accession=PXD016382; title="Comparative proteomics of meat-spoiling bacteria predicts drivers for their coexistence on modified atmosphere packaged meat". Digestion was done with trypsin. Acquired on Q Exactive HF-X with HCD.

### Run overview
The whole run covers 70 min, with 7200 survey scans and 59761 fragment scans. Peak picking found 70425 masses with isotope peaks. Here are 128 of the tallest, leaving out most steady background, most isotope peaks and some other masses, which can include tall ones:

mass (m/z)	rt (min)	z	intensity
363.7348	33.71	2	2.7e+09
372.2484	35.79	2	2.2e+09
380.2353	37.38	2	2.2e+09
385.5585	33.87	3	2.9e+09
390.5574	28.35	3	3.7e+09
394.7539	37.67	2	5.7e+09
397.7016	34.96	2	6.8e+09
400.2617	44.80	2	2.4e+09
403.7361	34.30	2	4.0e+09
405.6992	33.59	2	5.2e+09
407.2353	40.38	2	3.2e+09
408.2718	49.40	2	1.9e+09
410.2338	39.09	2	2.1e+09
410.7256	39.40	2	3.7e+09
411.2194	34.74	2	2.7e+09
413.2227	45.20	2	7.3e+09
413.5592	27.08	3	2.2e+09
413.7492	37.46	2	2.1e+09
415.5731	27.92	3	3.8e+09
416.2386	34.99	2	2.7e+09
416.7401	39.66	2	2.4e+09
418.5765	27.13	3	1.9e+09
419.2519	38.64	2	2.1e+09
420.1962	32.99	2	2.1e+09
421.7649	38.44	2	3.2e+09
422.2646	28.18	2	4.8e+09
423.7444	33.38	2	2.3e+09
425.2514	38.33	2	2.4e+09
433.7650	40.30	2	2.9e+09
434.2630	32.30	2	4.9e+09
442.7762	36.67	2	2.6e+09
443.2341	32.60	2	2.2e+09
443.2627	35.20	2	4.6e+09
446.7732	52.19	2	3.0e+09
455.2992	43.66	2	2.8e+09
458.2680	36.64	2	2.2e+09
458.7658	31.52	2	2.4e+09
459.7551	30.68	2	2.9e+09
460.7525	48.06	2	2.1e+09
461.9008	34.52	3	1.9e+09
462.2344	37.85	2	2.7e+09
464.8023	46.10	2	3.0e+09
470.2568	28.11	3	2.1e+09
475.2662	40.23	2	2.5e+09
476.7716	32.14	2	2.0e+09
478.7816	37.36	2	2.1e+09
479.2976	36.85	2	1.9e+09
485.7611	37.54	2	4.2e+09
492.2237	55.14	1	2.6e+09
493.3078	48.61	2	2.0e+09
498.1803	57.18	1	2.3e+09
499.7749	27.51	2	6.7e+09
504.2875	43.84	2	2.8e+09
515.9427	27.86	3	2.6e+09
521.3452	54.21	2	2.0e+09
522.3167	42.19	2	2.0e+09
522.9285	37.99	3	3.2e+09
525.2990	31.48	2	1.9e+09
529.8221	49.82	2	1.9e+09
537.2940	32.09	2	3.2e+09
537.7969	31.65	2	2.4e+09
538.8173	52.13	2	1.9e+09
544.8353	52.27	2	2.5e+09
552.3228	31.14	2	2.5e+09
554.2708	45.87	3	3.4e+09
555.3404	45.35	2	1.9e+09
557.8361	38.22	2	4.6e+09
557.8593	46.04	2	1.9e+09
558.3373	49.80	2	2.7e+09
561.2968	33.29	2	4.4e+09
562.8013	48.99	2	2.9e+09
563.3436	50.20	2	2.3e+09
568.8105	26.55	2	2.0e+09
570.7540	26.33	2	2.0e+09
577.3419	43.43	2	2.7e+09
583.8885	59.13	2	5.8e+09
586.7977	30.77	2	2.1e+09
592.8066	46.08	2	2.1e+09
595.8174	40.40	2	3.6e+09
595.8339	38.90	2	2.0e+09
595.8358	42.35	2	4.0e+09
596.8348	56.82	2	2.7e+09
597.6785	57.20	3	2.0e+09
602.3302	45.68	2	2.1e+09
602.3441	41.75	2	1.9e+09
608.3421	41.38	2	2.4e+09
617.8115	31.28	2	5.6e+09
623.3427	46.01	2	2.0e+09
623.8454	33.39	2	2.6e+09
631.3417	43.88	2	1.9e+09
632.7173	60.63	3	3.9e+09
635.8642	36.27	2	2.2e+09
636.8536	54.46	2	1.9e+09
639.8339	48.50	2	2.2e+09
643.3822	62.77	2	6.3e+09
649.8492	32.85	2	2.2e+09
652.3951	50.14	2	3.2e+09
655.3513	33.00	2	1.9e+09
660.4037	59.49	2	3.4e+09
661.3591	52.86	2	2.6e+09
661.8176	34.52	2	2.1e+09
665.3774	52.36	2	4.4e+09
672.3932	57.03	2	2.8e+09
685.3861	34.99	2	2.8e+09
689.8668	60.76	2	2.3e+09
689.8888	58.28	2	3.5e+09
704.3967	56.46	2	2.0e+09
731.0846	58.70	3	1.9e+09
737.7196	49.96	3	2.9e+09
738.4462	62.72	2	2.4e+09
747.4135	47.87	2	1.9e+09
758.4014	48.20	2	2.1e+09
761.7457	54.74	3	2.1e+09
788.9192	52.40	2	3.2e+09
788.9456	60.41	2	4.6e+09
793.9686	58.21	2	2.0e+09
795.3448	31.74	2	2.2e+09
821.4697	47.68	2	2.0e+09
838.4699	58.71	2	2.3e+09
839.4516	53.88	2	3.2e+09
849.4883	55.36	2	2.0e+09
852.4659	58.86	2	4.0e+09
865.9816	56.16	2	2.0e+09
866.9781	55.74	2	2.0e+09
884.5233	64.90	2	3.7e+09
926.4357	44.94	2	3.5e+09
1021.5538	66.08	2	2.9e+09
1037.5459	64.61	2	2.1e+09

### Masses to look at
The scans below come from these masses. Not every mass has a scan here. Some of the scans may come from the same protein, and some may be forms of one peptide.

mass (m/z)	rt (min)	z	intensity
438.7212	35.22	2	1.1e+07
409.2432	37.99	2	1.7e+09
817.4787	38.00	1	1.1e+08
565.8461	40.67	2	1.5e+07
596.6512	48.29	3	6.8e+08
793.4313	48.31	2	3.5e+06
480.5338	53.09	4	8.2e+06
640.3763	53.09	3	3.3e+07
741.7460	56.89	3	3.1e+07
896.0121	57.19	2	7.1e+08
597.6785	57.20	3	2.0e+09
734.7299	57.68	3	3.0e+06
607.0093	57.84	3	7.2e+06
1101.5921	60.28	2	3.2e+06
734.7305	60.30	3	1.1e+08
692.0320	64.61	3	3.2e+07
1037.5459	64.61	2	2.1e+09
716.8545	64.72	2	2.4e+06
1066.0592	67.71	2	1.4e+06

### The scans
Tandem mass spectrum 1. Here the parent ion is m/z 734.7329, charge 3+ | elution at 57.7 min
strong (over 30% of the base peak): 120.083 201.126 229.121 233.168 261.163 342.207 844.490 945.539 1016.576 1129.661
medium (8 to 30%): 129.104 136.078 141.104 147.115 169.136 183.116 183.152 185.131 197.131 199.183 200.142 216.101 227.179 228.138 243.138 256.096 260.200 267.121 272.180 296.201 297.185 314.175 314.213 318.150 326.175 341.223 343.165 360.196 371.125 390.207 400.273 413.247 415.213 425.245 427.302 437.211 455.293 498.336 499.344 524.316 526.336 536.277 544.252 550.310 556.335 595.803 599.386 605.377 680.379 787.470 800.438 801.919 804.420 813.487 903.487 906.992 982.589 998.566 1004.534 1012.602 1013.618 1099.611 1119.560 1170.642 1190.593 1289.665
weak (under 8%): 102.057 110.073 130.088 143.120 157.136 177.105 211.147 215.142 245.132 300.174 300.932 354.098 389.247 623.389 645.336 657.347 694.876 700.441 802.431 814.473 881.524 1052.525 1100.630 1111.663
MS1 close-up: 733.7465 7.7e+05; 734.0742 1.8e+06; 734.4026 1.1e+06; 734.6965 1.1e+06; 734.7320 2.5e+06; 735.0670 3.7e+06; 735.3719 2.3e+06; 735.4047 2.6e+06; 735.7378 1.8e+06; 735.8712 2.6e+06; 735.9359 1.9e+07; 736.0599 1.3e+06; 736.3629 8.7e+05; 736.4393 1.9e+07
Peptide candidates:
1) FLEPIDVVVADGFGEDVPRK	high
Peak labels:
y1: 147.115
y3: 400.273
y4: 499.344
y7: 800.438
y9: 1004.534
y10: 1119.560
y11: 1190.593
y11^2: 595.803
y12: 1289.665
y12^2: 645.336
y13^2: 694.876
y15^2: 801.919
y17^2: 906.992
b2: 261.163
b3: 390.207
y1-18: 129.104
y1-17: 130.088
a2: 233.168
int. DVV: 314.175
int. PID: 326.175
int. VADG: 343.165
int. DVVV: 413.247
int. PIDV: 425.245
int. PIDVV: 524.316
int. PIDVVV: 623.389
E immonium: 102.057
F immonium: 120.083

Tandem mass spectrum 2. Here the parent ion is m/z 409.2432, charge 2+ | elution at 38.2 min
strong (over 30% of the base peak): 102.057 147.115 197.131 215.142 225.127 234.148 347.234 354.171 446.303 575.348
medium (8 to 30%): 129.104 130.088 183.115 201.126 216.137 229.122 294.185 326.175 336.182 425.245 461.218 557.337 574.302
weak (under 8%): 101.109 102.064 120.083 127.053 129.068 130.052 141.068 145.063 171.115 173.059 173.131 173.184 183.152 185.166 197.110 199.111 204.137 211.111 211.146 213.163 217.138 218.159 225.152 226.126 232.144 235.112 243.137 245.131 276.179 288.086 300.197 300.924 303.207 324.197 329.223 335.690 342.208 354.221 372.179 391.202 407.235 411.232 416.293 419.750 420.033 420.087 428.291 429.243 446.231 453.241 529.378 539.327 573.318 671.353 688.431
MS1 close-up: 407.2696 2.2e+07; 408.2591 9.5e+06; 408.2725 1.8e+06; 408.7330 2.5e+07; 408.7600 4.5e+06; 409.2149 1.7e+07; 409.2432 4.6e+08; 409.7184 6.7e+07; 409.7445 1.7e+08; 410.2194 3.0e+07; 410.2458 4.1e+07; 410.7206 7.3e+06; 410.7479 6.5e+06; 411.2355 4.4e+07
Peptide candidates:
1) ELEVLSK	high
Peak labels:
y1: 147.115
y2: 234.148
y3: 347.234
y4: 446.303
y5: 575.348
y6: 688.431
b2: 243.137
b3: 372.179
y1-18: 129.104
y1-17: 130.088
y2-18: 216.137
y3-18: 329.223
y4-18: 428.291
y5-18: 557.337
b2-18: 225.127
b3-18: 354.171
b4-18: 453.241
a1: 102.057
a2: 215.142
int. LS-28: 173.131
int. LS-18: 183.115
int. VL-28: 185.166
int. LS: 201.126
int. EV-18: 211.111
int. VL: 213.163
int. EV: 229.122
int. VLS: 300.197
int. LEV-18: 324.197
int. LEV: 342.208
int. EVLS: 429.243
K immonium: 101.109
y2-18 M+1: 217.138

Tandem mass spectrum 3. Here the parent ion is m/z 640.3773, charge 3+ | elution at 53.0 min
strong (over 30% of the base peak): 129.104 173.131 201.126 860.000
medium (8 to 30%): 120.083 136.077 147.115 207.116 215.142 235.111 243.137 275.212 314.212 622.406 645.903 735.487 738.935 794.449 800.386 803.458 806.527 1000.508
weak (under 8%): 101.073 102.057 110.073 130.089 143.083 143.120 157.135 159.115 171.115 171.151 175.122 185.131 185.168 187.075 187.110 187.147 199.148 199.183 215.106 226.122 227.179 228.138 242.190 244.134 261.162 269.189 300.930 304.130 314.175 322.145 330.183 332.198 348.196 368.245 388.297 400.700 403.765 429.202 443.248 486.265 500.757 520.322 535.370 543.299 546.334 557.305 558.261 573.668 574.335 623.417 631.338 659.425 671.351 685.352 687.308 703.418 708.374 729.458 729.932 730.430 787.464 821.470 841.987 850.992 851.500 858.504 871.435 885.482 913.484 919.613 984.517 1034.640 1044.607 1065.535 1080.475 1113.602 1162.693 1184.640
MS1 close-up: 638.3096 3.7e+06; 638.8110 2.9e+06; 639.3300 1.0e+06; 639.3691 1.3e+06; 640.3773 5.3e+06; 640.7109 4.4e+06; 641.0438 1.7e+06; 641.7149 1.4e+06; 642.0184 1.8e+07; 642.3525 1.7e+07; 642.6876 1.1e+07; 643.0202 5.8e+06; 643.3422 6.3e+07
Peptide candidates:
1) SLLEADKQDLALSFLKK	high
Peak labels:
y1: 147.115
y2: 275.212
y3: 388.297
y4: 535.370
y5: 622.406
y6: 735.487
y6^2: 368.245
y7: 806.527
y7^2: 403.765
y8: 919.613
y9: 1034.640
y10: 1162.693
y11^2: 645.903
y12^2: 703.418
y13^2: 738.935
y14^2: 803.458
y15^2: 860.000
y15^3: 573.668
b2: 201.126
b3: 314.212
b8: 885.482
b9: 1000.508
b9^2: 500.757
b10: 1113.602
b10^2: 557.305
b11: 1184.640
y1-18: 129.104
y1-17: 130.089
y13-18^2: 729.932
y14-18^2: 794.449
y15-18^2: 850.992
a2: 173.131
int. LA-28: 157.135
int. LA: 185.131
int. AD: 187.075
int. LL-28: 199.183
int. SF-28: 207.116
int. LE-28: 215.142
int. LL: 227.179
int. SF: 235.111
int. LK: 242.190
int. LE: 243.137
int. DK: 244.134
int. FL: 261.162
int. LEA: 314.175
int. LSF-18: 330.183
int. LSF: 348.196
int. LEAD: 429.202
Q immonium: 101.073
E immonium: 102.057
F immonium: 120.083
y13-18^2 M+1: 730.430

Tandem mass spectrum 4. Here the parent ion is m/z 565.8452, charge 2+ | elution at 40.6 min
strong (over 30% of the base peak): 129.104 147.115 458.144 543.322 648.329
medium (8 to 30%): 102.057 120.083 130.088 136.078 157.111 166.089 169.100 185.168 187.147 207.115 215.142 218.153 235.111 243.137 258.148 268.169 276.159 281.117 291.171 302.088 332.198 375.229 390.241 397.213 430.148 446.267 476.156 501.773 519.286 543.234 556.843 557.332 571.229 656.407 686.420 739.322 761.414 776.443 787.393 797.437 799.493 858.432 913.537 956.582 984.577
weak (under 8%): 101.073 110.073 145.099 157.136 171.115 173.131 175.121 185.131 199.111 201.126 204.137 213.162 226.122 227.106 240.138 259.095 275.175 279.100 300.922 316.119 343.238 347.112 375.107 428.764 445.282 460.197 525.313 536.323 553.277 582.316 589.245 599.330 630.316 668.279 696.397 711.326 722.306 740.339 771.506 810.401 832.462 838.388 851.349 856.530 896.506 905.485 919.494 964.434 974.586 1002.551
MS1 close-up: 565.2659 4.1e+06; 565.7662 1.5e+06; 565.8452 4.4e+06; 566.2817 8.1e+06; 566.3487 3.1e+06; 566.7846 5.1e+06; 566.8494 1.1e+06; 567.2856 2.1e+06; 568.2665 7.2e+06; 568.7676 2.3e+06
Peptide candidates:
1) RPFTAIIGGAK	high
Peak labels:
y1: 147.115
y2: 218.153
y3: 275.175
y4: 332.198
y5: 445.282
y10: 974.586
b7: 799.493
b8^2: 428.764
b9: 913.537
b10: 984.577
y1-18: 129.104
y1-17: 130.088
y2-17: 201.126
y3-17: 258.148
b9-17: 896.506
a10: 956.582
p-18^2: 556.843
p-17^2: 557.332
F immonium: 120.083

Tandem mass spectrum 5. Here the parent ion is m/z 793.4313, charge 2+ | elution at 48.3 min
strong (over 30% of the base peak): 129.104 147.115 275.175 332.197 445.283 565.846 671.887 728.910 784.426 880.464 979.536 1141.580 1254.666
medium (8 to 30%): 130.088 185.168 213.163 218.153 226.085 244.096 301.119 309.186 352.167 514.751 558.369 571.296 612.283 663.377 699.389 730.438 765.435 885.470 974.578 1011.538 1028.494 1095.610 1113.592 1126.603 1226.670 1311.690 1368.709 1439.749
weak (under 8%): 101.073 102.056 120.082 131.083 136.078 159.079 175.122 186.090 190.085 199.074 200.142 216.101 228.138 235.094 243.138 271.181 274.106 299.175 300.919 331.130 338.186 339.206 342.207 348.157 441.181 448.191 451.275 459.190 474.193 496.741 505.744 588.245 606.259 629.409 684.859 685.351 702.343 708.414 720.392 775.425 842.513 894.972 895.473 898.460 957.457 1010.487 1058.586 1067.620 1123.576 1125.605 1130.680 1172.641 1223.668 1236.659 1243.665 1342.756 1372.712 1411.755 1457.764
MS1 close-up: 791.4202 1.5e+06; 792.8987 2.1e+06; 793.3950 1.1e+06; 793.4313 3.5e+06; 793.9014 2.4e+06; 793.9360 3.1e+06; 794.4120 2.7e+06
Compared with scan 4, this peptide measures about 455.17 Da heavier. Shared peaks include that scan's y1, y2, y3, y4, y5 and y10. Moved by the same mass: scan 4's b7 to 1254.666 (b11 here), b9 to 1368.709 (b13 here), b10 to 1439.749 (b14 here).
Peptide candidates:
1) ENPDRPFTAIIGGAK	high
Peak labels:
y1: 147.115
y2: 218.153
y3: 275.175
y4: 332.197
y5: 445.283
y6: 558.369
y7: 629.409
y10: 974.578
y11: 1130.680
y11^2: 565.846
y13: 1342.756
y13^2: 671.887
y14^2: 728.910
b2: 244.096
b5: 612.283
b8: 957.457
b9: 1028.494
b9^2: 514.751
b10: 1141.580
b10^2: 571.296
b11: 1254.666
b12: 1311.690
b13: 1368.709
b13^2: 684.859
b14: 1439.749
y1-18: 129.104
y1-17: 130.088
y2-18: 200.142
y13-17^2: 663.377
y14-17^2: 720.392
b2-18: 226.085
b9-18: 1010.487
b9-18^2: 505.744
b10-18: 1123.576
b11-18: 1236.659
a1: 102.056
a2: 216.101
a10: 1113.592
a11: 1226.670
a14: 1411.755
p-18^2: 784.426
int. GGA: 186.090
int. IGG: 228.138
int. IGGA: 299.175
F immonium: 120.082

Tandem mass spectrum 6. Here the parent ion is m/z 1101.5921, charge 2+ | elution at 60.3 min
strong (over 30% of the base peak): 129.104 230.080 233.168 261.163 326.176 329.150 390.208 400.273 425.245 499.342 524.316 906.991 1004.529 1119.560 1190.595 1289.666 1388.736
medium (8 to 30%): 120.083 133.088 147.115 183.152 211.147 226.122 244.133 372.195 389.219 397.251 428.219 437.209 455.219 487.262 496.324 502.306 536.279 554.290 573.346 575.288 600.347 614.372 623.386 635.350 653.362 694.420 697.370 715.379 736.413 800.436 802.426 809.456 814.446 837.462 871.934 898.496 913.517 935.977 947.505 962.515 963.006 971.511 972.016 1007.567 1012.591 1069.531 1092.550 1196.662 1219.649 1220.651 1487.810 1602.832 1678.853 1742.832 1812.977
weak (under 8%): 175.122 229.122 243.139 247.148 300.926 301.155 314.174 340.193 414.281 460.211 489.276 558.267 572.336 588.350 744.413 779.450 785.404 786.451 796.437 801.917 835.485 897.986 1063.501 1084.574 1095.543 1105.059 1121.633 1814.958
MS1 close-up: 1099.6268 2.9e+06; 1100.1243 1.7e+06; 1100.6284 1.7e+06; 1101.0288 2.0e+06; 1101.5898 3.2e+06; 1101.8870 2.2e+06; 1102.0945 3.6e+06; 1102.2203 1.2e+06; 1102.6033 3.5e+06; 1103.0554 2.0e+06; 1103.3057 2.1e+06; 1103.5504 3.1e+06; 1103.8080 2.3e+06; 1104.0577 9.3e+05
Same neutral mass as scan 1, in a different charge state, but 3 min later. Recurring here: scan 1's y4, y7, y9, y10, y11, y12, y15^2 and y17^2.
Peptide candidates:
1) FLEPIDVVVADGFGEDVPRK	high
Peak labels:
y1: 147.115
y3: 400.273
y4: 499.342
y5: 614.372
y7: 800.436
y8: 947.505
y9: 1004.529
y10: 1119.560
y11: 1190.595
y12: 1289.666
y13: 1388.736
y14: 1487.810
y14^2: 744.413
y15: 1602.832
y15^2: 801.917
y17: 1812.977
y17^2: 906.991
y18^2: 971.511
b2: 261.163
b3: 390.208
b4: 487.262
b5: 600.347
b6: 715.379
b7: 814.446
b8: 913.517
b9: 1012.591
y1-18: 129.104
y17-18^2: 897.986
y18-18^2: 962.515
y18-17^2: 963.006
b3-18: 372.195
b6-18: 697.370
b7-18: 796.437
a2: 233.168
a7: 786.451
int. PI-28: 183.152
int. PI: 211.147
int. ID: 229.122
int. LE: 243.139
int. DVV: 314.174
int. PID: 326.176
int. LEP: 340.193
int. PIDV: 425.245
int. EPID: 455.219
int. PIDVV: 524.316
int. PIDVVV: 623.386
F immonium: 120.083
y15^2 M+1: 802.426
y18^2 M+1: 972.016

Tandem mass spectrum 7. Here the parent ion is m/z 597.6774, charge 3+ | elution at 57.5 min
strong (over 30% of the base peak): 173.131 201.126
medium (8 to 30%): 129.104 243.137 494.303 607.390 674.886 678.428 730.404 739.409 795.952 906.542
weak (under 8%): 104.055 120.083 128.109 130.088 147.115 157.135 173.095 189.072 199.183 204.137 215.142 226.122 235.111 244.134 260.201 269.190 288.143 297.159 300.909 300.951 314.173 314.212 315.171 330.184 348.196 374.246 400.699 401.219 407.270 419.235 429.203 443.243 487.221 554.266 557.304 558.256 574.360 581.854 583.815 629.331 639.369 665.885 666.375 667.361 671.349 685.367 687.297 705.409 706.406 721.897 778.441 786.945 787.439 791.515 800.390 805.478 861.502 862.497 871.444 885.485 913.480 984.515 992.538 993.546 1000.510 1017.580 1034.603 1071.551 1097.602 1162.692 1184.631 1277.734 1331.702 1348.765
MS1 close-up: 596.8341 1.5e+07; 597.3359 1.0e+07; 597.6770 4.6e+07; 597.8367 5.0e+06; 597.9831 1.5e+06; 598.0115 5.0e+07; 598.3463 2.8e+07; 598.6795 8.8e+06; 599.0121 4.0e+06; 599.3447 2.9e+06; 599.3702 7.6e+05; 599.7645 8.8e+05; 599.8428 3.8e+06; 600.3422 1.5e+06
Against scan 3, this peptide measures about 128.10 Da lighter. The peaks in common include scan 3's b2, b3, b8, b9, b10^2, b11 and y1. Shifted by that mass: scan 3's y3 to 260.201 (y2 here), y4 to 407.270 (y3 here), y5 to 494.303 (y4 here), y6 to 607.390 (y5 here), y7 to 678.428 (y6 here).
Peptide candidates:
1) SLLEADKQDLALSFLK	high
Peak labels:
y1: 147.115
y2: 260.201
y3: 407.270
y3^2: 204.137
y4: 494.303
y5: 607.390
y6: 678.428
y7: 791.515
y8: 906.542
y9: 1034.603
y10: 1162.692
y10^2: 581.854
y11: 1277.734
y11^2: 639.369
y12: 1348.765
y12^2: 674.886
y13^2: 739.409
y14^2: 795.952
b2: 201.126
b3: 314.212
b8: 885.485
b8^2: 443.243
b9: 1000.510
b10^2: 557.304
b11: 1184.631
y1-18: 129.104
y1-17: 130.088
y9-17: 1017.580
y12-18^2: 665.885
y12-17^2: 666.375
y13-18^2: 730.404
y14-18^2: 786.945
y14-17^2: 787.439
b11-18^2: 583.815
a2: 173.131
int. LE-28: 215.142
int. SF: 235.111
int. LE: 243.137
int. DK: 244.134
int. LEA: 314.173
int. ADK: 315.171
int. LSF-18: 330.184
int. LSF: 348.196
int. ALSF: 419.235
int. LEAD: 429.203
int. DKQD: 487.221
F immonium: 120.083
Apparently also in the isolation window: SIMGVMSLGIGK [z=2] - y4 374.246, y6 574.360, y7 705.409, y9 861.502, y10 992.538

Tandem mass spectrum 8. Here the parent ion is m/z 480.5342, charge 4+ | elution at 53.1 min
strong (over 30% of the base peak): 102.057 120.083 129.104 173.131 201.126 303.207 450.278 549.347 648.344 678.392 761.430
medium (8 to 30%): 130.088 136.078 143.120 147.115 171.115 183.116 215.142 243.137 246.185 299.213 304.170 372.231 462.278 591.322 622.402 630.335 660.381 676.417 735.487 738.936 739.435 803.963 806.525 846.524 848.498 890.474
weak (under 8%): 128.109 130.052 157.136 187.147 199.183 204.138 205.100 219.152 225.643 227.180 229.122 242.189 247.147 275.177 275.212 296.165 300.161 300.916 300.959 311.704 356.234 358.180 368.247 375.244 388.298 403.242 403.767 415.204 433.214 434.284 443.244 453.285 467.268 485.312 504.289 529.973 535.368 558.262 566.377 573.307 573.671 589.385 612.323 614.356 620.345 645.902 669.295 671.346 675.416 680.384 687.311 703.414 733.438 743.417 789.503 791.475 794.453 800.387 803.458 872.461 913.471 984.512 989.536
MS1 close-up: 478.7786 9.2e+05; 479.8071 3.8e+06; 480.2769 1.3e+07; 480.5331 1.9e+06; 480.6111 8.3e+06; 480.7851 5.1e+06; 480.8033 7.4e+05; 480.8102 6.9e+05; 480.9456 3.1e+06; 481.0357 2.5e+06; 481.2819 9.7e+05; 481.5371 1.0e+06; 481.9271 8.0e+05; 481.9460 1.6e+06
Same neutral mass as scan 3, at another charge and at about the same time. Shared peaks include scan 3's y6^2, y7, y7^2, y11^2, y12^2, y13^2, y14^2 and y15^3.
Peptide candidates:
1) SLLEADKQDLALSFLKK	high
Peak labels:
y1: 147.115
y2: 275.212
y3: 388.298
y4: 535.368
y5: 622.402
y5^2: 311.704
y6: 735.487
y6^2: 368.247
y7: 806.525
y7^2: 403.767
y11^2: 645.902
y12^2: 703.414
y13^2: 738.936
y14^2: 803.458
y15^3: 573.671
b2: 201.126
b8^2: 443.244
y1-18: 129.104
y1-17: 130.088
y7-17: 789.503
y14-18^2: 794.453
b2-18: 183.116
a2: 173.131
int. DLA: 300.161
E immonium: 102.057
F immonium: 120.083
y13^2 M+1: 739.435
y14^2 M+1: 803.963
Apparently also in the isolation window: KPVGAILFEIPAGK [z=3] - y2 204.138, y3 275.177, y4 372.231, y5 485.312, b6 566.377, y6 614.356, y7 761.430

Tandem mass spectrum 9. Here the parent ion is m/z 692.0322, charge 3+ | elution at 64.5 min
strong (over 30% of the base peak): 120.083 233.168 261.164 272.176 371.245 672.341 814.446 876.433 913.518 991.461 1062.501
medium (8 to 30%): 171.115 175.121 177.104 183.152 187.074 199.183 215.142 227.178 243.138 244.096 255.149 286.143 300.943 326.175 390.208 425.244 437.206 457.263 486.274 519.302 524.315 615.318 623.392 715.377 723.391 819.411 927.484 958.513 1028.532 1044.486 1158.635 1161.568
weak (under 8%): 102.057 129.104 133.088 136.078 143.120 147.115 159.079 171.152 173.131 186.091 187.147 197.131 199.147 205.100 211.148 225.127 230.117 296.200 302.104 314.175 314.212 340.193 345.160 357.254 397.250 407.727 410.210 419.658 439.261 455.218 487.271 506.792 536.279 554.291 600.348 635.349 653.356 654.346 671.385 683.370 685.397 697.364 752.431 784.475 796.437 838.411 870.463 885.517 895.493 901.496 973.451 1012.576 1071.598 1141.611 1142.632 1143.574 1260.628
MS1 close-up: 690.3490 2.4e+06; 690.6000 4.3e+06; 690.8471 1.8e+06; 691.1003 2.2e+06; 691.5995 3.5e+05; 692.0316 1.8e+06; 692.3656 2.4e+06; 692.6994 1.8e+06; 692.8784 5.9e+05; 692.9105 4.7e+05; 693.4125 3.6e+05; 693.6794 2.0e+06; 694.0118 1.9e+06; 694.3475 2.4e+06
Against scan 6, the neutral mass is about 128.09 Da lighter. Recurring here: that scan's b2, b3, b5, b6, b7, b8 and b9. Moved by the same mass: scan 6's y3 to 272.176 (y2 here), y4 to 371.245 (y3 here), y5 to 486.274 (y4 here), y7 to 672.341 (y6 here), y8 to 819.411 (y7 here).
Peptide candidates:
1) FLEPIDVVVADGFGEDVPR	high
Peak labels:
y1: 175.121
y2: 272.176
y3: 371.245
y4: 486.274
y5: 615.318
y6: 672.341
y7: 819.411
y7^2: 410.210
y8: 876.433
y9: 991.461
y10: 1062.501
y11: 1161.568
b2: 261.164
b3: 390.208
b5: 600.348
b6: 715.377
b7: 814.446
b8: 913.518
b9: 1012.576
y2-17: 255.149
y9-18: 973.451
y10-18: 1044.486
b6-18: 697.364
b7-18: 796.437
a2: 233.168
a8: 885.517
int. VA-28: 143.120
int. AD-28: 159.079
int. VA: 171.115
int. VV-28: 171.152
int. GF-28: 177.104
int. PI-28: 183.152
int. AD: 187.074
int. VP: 197.131
int. VV: 199.147
int. GF: 205.100
int. PI: 211.148
int. LE-28: 215.142
int. LE-18: 225.127
int. LE: 243.138
int. ADG: 244.096
int. VAD: 286.143
int. GED: 302.104
int. DVV: 314.175
int. PID: 326.175
int. LEP: 340.193
int. PIDV: 425.244
int. EPID: 455.218
int. PIDVV: 524.315
E immonium: 102.057
F immonium: 120.083
Apparently also in the isolation window: ILSLGFFSYPLK [z=2] - y1 147.115, b2 227.178, b3 314.212, y3 357.254, y7 901.496, y8 958.513, y9 1071.598, y10 1158.635

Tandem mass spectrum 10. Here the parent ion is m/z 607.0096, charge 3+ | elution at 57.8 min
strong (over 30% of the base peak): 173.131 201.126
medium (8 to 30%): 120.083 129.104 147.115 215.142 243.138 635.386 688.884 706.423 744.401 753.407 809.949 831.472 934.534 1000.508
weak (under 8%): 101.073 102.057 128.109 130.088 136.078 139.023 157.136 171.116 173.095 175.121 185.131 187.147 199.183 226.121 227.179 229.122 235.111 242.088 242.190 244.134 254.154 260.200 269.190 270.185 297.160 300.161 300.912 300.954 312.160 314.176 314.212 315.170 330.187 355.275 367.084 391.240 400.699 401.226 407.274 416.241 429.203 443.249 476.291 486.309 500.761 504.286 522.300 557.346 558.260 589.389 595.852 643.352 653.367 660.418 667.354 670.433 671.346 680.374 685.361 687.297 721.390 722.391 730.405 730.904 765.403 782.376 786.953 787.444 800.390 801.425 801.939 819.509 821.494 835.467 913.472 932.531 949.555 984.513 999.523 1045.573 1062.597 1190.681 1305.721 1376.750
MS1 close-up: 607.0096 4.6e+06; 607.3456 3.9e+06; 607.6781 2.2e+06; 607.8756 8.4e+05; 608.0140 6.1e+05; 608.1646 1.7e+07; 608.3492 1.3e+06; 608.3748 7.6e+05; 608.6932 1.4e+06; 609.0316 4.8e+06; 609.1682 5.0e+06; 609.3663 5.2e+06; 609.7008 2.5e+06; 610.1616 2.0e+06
Compared with scan 7, the neutral mass is about 28.00 Da heavier. Shared peaks include that scan's b2, b3, b9, y1, y2 and y3. Shifted by that mass: scan 7's y4 to 522.300, y5 to 635.386, y6 to 706.423, y7 to 819.509, y8 to 934.534.
Peptide candidates:
1) SLLEADKQDLALS[Formyl]FLK	fairly high
Peak labels:
y1: 147.115
y2: 260.200
y3: 407.274
y4: 522.300
y5: 635.386
y6: 706.423
y7: 819.509
y8: 934.534
y9: 1062.597
y10^2: 595.852
y11: 1305.721
y11^2: 653.367
y12: 1376.750
y12^2: 688.884
y13^2: 753.407
y14^2: 809.949
b2: 201.126
b3: 314.212
b9: 1000.508
b9^2: 500.761
y1-18: 129.104
y1-17: 130.088
y2-18: 242.190
y4-18: 504.286
y9-17: 1045.573
y12-17^2: 680.374
y13-18^2: 744.401
a2: 173.131
int. LA-28: 157.136
int. LA: 185.131
int. LL-28: 199.183
int. LE-28: 215.142
int. LL: 227.179
int. DL: 229.122
int. LE: 243.138
int. DK: 244.134
int. DLA: 300.161
int. LEA: 314.176
int. ADK: 315.170
int. LEAD: 429.203
Q immonium: 101.073
E immonium: 102.057
F immonium: 120.083

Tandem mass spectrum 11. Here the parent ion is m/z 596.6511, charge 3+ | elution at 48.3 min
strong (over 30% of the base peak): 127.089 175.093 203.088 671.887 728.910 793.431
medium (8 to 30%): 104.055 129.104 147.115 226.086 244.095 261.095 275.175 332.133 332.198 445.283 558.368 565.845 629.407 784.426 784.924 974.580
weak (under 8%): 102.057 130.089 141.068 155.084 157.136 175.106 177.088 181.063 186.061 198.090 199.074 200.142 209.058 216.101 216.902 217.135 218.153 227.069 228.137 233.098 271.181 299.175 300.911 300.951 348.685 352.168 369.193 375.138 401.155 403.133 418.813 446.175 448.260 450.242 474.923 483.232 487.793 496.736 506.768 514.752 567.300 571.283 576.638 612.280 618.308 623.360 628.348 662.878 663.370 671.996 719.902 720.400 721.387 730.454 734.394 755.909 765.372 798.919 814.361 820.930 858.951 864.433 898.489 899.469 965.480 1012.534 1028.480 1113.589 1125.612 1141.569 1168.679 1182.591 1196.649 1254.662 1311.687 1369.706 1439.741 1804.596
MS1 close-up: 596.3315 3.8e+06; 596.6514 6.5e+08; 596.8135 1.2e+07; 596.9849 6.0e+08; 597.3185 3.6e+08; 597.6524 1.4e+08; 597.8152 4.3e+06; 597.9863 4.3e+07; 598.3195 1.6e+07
Relative to scan 5, the neutral mass is about 202.08 Da heavier. The peaks in common include that scan's y4, y5, y6, y7, y10, y11^2, y13^2 and y14^2. Moved by the same mass: scan 5's b2 to 446.175 (b4 here), b5 to 814.361 (b7 here).
Peptide candidates:
1) AMENPDRPFTAIIGGAK	high
Peak labels:
y1: 147.115
y2: 218.153
y3: 275.175
y4: 332.198
y5: 445.283
y6: 558.368
y7: 629.407
y8: 730.454
y10: 974.580
y10^2: 487.793
y11^2: 565.845
y12^2: 623.360
y13^2: 671.887
y14^2: 728.910
y15^2: 793.431
y16^2: 858.951
b2: 203.088
b3: 332.133
b4: 446.175
b7: 814.361
y1-18: 129.104
y1-17: 130.089
y2-18: 200.142
y13-18^2: 662.878
y13-17^2: 663.370
y14-18^2: 719.902
y14-17^2: 720.400
y15-18^2: 784.426
y15-17^2: 784.924
a2: 175.093
int. EN-28: 216.101
int. EN-18: 226.086
int. IGG: 228.137
int. ME-28: 233.098
int. EN: 244.095
int. ME: 261.095
int. IGGA: 299.175
int. PDR: 369.193
int. MEN: 375.138
E immonium: 102.057
M immonium: 104.055

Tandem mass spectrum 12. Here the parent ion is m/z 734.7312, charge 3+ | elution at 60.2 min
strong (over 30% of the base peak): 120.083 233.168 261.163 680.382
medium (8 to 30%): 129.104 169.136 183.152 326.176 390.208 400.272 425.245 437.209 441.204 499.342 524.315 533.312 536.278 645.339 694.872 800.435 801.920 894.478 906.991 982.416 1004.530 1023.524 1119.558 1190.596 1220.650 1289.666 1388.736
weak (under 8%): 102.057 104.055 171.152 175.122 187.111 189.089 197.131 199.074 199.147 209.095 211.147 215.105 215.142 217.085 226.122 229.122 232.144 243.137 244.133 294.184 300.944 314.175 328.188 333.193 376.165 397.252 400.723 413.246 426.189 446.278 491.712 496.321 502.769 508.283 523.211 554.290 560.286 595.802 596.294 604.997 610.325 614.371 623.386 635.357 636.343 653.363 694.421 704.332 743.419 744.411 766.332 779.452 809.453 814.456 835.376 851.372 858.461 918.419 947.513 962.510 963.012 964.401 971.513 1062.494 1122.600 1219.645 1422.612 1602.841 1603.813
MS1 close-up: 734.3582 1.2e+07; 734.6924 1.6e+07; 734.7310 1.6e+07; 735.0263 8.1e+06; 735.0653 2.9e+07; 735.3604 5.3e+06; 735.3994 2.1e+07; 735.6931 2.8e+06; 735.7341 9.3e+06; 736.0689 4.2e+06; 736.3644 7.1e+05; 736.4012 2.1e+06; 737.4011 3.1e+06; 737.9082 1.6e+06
The same neutral mass as scan 6, at another charge and at about the same time. Recurring here: that scan's y11, y12, y13, y14^2, y15, y15^2, y17^2 and y18^2.
Peptide candidates:
1) FLEPIDVVVADGFGEDVPRK	high
Peak labels:
y3: 400.272
y4: 499.342
y5: 614.371
y6: 743.419
y7: 800.435
y7^2: 400.723
y8: 947.513
y9: 1004.530
y9^2: 502.769
y10: 1119.558
y10^2: 560.286
y11: 1190.596
y11^2: 595.802
y12: 1289.666
y12^2: 645.339
y13: 1388.736
y13^2: 694.872
y14^2: 744.411
y15: 1602.841
y15^2: 801.920
y16^2: 858.461
y17^2: 906.991
y17^3: 604.997
y18^2: 971.513
b2: 261.163
b3: 390.208
y1-18: 129.104
y18-18^2: 962.510
a2: 233.168
int. VP-28: 169.136
int. VV-28: 171.152
int. PI-28: 183.152
int. DV-28: 187.111
int. VP: 197.131
int. VV: 199.147
int. PI: 211.147
int. DV: 215.105
int. LE-28: 215.142
int. ID: 229.122
int. LE: 243.137
int. DVV: 314.175
int. PID: 326.176
int. DVVV: 413.246
int. PIDV: 425.245
int. EDVP: 441.204
int. PIDVV: 524.315
int. PIDVVV: 623.386
E immonium: 102.057
F immonium: 120.083
y18-18^2 M+1: 963.012

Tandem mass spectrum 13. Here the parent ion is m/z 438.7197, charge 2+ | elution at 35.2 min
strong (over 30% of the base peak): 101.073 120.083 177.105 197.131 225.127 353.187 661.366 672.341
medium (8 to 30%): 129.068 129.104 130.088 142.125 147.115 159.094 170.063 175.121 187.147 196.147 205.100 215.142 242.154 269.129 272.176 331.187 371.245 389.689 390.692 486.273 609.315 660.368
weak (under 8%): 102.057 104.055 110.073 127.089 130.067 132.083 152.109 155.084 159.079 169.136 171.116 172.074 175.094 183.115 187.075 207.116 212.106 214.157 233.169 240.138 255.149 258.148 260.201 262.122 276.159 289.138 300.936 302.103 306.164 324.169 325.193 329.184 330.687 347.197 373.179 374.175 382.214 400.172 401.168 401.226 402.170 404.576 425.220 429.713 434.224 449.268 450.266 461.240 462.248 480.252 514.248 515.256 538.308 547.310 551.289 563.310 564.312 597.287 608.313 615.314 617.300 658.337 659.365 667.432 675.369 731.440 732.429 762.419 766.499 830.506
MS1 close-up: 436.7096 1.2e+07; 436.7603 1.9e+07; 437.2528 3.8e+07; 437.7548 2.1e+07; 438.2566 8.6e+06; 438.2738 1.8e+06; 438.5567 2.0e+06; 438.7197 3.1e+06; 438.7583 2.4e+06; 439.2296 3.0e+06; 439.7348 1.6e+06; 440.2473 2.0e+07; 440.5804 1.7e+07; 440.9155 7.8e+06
Relative to scan 9, the neutral mass is about 1197.65 Da lighter. Recurring here: scan 9's y1, y2, y3, y4, y5 and y6.
Peptide candidates:
1) GFGEDVPR	high
Peak labels:
y1: 175.121
y2: 272.176
y3: 371.245
y4: 486.273
y5: 615.314
y6: 672.341
b2: 205.100
b3: 262.122
y2-17: 255.149
a2: 177.105
p-18^2: 429.713
int. GED: 302.103
E immonium: 102.057
F immonium: 120.083

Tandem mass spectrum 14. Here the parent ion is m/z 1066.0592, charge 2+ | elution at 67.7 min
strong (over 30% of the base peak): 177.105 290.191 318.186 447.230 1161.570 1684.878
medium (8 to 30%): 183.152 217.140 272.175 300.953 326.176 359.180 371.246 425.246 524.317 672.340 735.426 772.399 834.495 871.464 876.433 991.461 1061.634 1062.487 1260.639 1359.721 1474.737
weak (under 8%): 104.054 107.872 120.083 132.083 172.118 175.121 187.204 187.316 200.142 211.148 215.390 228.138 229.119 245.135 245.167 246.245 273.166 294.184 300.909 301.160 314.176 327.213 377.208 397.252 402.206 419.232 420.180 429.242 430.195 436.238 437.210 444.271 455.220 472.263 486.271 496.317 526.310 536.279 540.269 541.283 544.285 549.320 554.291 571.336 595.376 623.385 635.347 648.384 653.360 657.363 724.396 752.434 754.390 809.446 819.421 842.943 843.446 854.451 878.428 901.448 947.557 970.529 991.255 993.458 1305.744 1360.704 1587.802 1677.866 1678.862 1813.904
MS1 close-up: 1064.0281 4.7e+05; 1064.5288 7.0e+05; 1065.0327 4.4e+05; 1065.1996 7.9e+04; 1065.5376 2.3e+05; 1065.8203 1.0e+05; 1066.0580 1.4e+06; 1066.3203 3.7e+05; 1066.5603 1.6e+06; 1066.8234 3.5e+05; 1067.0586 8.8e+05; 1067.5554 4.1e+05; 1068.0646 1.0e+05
Compared with scan 9, this peptide measures about 57.03 Da heavier. Recurring here: that scan's y1, y2, y3, y4, y6, y8, y9 and y11. Shifted by that mass: scan 9's b2 to 318.186, b3 to 447.230, b5 to 657.363, b6 to 772.399, b7 to 871.464.
Peptide candidates:
1) [Carbamidomethyl]-FLEPIDVVVADGFGEDVPR	medium
Peak labels:
y1: 175.121
y2: 272.175
y3: 371.246
y4: 486.271
y6: 672.340
y8: 876.433
y9: 991.461
y11: 1161.570
y12: 1260.639
y13: 1359.721
y14: 1474.737
y16: 1684.878
y16^2: 842.943
b2: 318.186
b3: 447.230
b4: 544.285
b5: 657.363
b6: 772.399
b7: 871.464
b8: 970.529
b6-18: 754.390
a1: 177.105
a2: 290.191
a3: 419.232
int. PI-28: 183.152
int. PI: 211.148
int. DVV: 314.176
int. PID: 326.176
int. PIDV: 425.246
int. EPID: 455.220
int. PIDVV: 524.317
int. PIDVVV: 623.385
F immonium: 120.083
y16^2 M+1: 843.446

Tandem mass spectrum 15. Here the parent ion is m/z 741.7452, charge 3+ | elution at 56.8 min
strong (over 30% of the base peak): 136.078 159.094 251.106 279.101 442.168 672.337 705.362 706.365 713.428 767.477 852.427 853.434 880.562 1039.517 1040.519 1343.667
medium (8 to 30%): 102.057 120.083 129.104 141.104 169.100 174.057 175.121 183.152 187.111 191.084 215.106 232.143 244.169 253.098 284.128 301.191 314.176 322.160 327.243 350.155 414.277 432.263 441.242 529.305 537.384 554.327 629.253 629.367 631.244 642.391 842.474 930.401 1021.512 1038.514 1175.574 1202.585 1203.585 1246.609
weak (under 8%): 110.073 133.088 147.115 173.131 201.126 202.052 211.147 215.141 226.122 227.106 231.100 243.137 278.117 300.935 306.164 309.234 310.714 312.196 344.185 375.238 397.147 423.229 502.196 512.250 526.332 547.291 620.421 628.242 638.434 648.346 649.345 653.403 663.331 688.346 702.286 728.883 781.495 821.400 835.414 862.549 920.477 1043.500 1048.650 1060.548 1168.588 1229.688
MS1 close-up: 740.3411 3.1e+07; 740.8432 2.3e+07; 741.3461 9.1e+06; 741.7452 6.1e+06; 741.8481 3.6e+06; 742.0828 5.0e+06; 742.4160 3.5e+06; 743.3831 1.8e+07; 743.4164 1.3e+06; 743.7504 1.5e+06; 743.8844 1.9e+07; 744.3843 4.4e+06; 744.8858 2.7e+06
Peptide candidates:
1) KVVPITEIPADW[Dioxidation]EALDIGPK	fairly high
Peak labels:
y1: 147.115
y2: 244.169
y3: 301.191
y4: 414.277
y5: 529.305
y6: 642.391
y7: 713.428
y8: 842.474
y9: 1060.548
y10: 1175.574
y11: 1246.609
y12: 1343.667
y12^2: 672.337
y13^2: 728.883
b3: 327.243
b5: 537.384
b6: 638.434
b7: 767.477
b8: 880.562
b10: 1048.650
y1-18: 129.104
y12-18^2: 663.331
y15-17^2: 835.414
b2-17: 211.147
b3-18: 309.234
b6-18: 620.421
b6-18^2: 310.714
b7-18^2: 375.238
b8-18: 862.549
int. PAD: 284.128
int. PIT: 312.196
int. EAL: 314.176
int. ITE: 344.185
int. PITE: 441.242
int. PITEI: 554.327
int. PADW[Dioxidation]E: 631.244
int. PADW[Dioxidation]EA: 702.286
E immonium: 102.057
W immonium: 159.094

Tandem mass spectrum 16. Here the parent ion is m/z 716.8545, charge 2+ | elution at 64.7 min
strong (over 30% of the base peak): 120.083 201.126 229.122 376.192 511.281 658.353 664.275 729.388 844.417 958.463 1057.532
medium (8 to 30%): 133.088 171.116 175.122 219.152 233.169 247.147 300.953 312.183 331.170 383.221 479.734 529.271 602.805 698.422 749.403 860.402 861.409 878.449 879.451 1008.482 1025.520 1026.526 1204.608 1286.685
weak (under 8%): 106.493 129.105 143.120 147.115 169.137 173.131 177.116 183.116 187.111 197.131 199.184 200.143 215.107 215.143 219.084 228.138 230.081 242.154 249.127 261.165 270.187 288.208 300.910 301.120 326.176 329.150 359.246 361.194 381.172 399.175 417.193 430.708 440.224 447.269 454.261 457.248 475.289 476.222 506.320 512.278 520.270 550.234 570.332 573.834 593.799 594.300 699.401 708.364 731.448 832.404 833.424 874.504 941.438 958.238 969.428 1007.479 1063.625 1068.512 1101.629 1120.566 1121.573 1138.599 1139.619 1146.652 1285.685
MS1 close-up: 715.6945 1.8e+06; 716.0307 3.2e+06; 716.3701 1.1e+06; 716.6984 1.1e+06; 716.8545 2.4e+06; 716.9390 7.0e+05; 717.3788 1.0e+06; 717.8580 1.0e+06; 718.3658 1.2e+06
Peptide candidates:
1) DIFVNDAFGAAHR	fairly high
Peak labels:
y1: 175.122
y2: 312.183
y3: 383.221
y4: 454.261
y5: 511.281
y6: 658.353
y7: 729.388
y8: 844.417
y9: 958.463
y9^2: 479.734
y10: 1057.532
y10^2: 529.271
y11: 1204.608
y11^2: 602.805
b2: 229.122
b3: 376.192
y9-17: 941.438
y10-18^2: 520.270
y11-18^2: 593.799
b4-18: 457.248
a2: 201.126
int. FV-28: 219.152
int. ND: 230.081
int. IF-28: 233.169
int. FV: 247.147
int. IF: 261.165
int. NDA: 301.120
int. VND: 329.150
int. FVN: 361.194
int. FVND: 476.222
F immonium: 120.083

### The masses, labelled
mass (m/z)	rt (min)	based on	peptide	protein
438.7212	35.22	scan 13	GFGEDVPR	pgk
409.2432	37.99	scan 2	ELEVLSK	pgk
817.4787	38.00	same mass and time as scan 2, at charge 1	ELEVLSK	pgk
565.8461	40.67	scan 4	RPFTAIIGGAK	pgk
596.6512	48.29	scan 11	AMENPDRPFTAIIGGAK	pgk
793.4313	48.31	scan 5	ENPDRPFTAIIGGAK	pgk
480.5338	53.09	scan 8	SLLEADKQDLALSFLKK	pgk
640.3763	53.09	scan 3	SLLEADKQDLALSFLKK	pgk
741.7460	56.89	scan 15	KVVPITEIPADW[Dioxidation]EALDIGPK	pgk
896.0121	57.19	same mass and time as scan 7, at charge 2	SLLEADKQDLALSFLK	pgk
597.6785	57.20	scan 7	SLLEADKQDLALSFLK	pgk
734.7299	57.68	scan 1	FLEPIDVVVADGFGEDVPRK	pgk
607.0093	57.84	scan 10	SLLEADKQDLALS[Formyl]FLK	pgk
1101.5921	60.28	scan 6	FLEPIDVVVADGFGEDVPRK	pgk
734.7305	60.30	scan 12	FLEPIDVVVADGFGEDVPRK	pgk
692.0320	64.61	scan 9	FLEPIDVVVADGFGEDVPR	pgk
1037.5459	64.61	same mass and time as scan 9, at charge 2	FLEPIDVVVADGFGEDVPR	pgk
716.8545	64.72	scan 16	DIFVNDAFGAAHR	pgk
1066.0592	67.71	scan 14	[Carbamidomethyl]-FLEPIDVVVADGFGEDVPR (uncertain)	pgk, if the peptide is right

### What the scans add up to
- Scans 1, 2, 3, 4, 5, 6, 7, 8, 9, 10, 11, 12, 13, 15 and 16: 11 peptides of Phosphoglycerate kinase (pgk, A0A1D2KJJ8). These scans cover residues 139-151, 174-197, 236-252 and 260-298 of its 393 residues. Scan 14 may belong here too.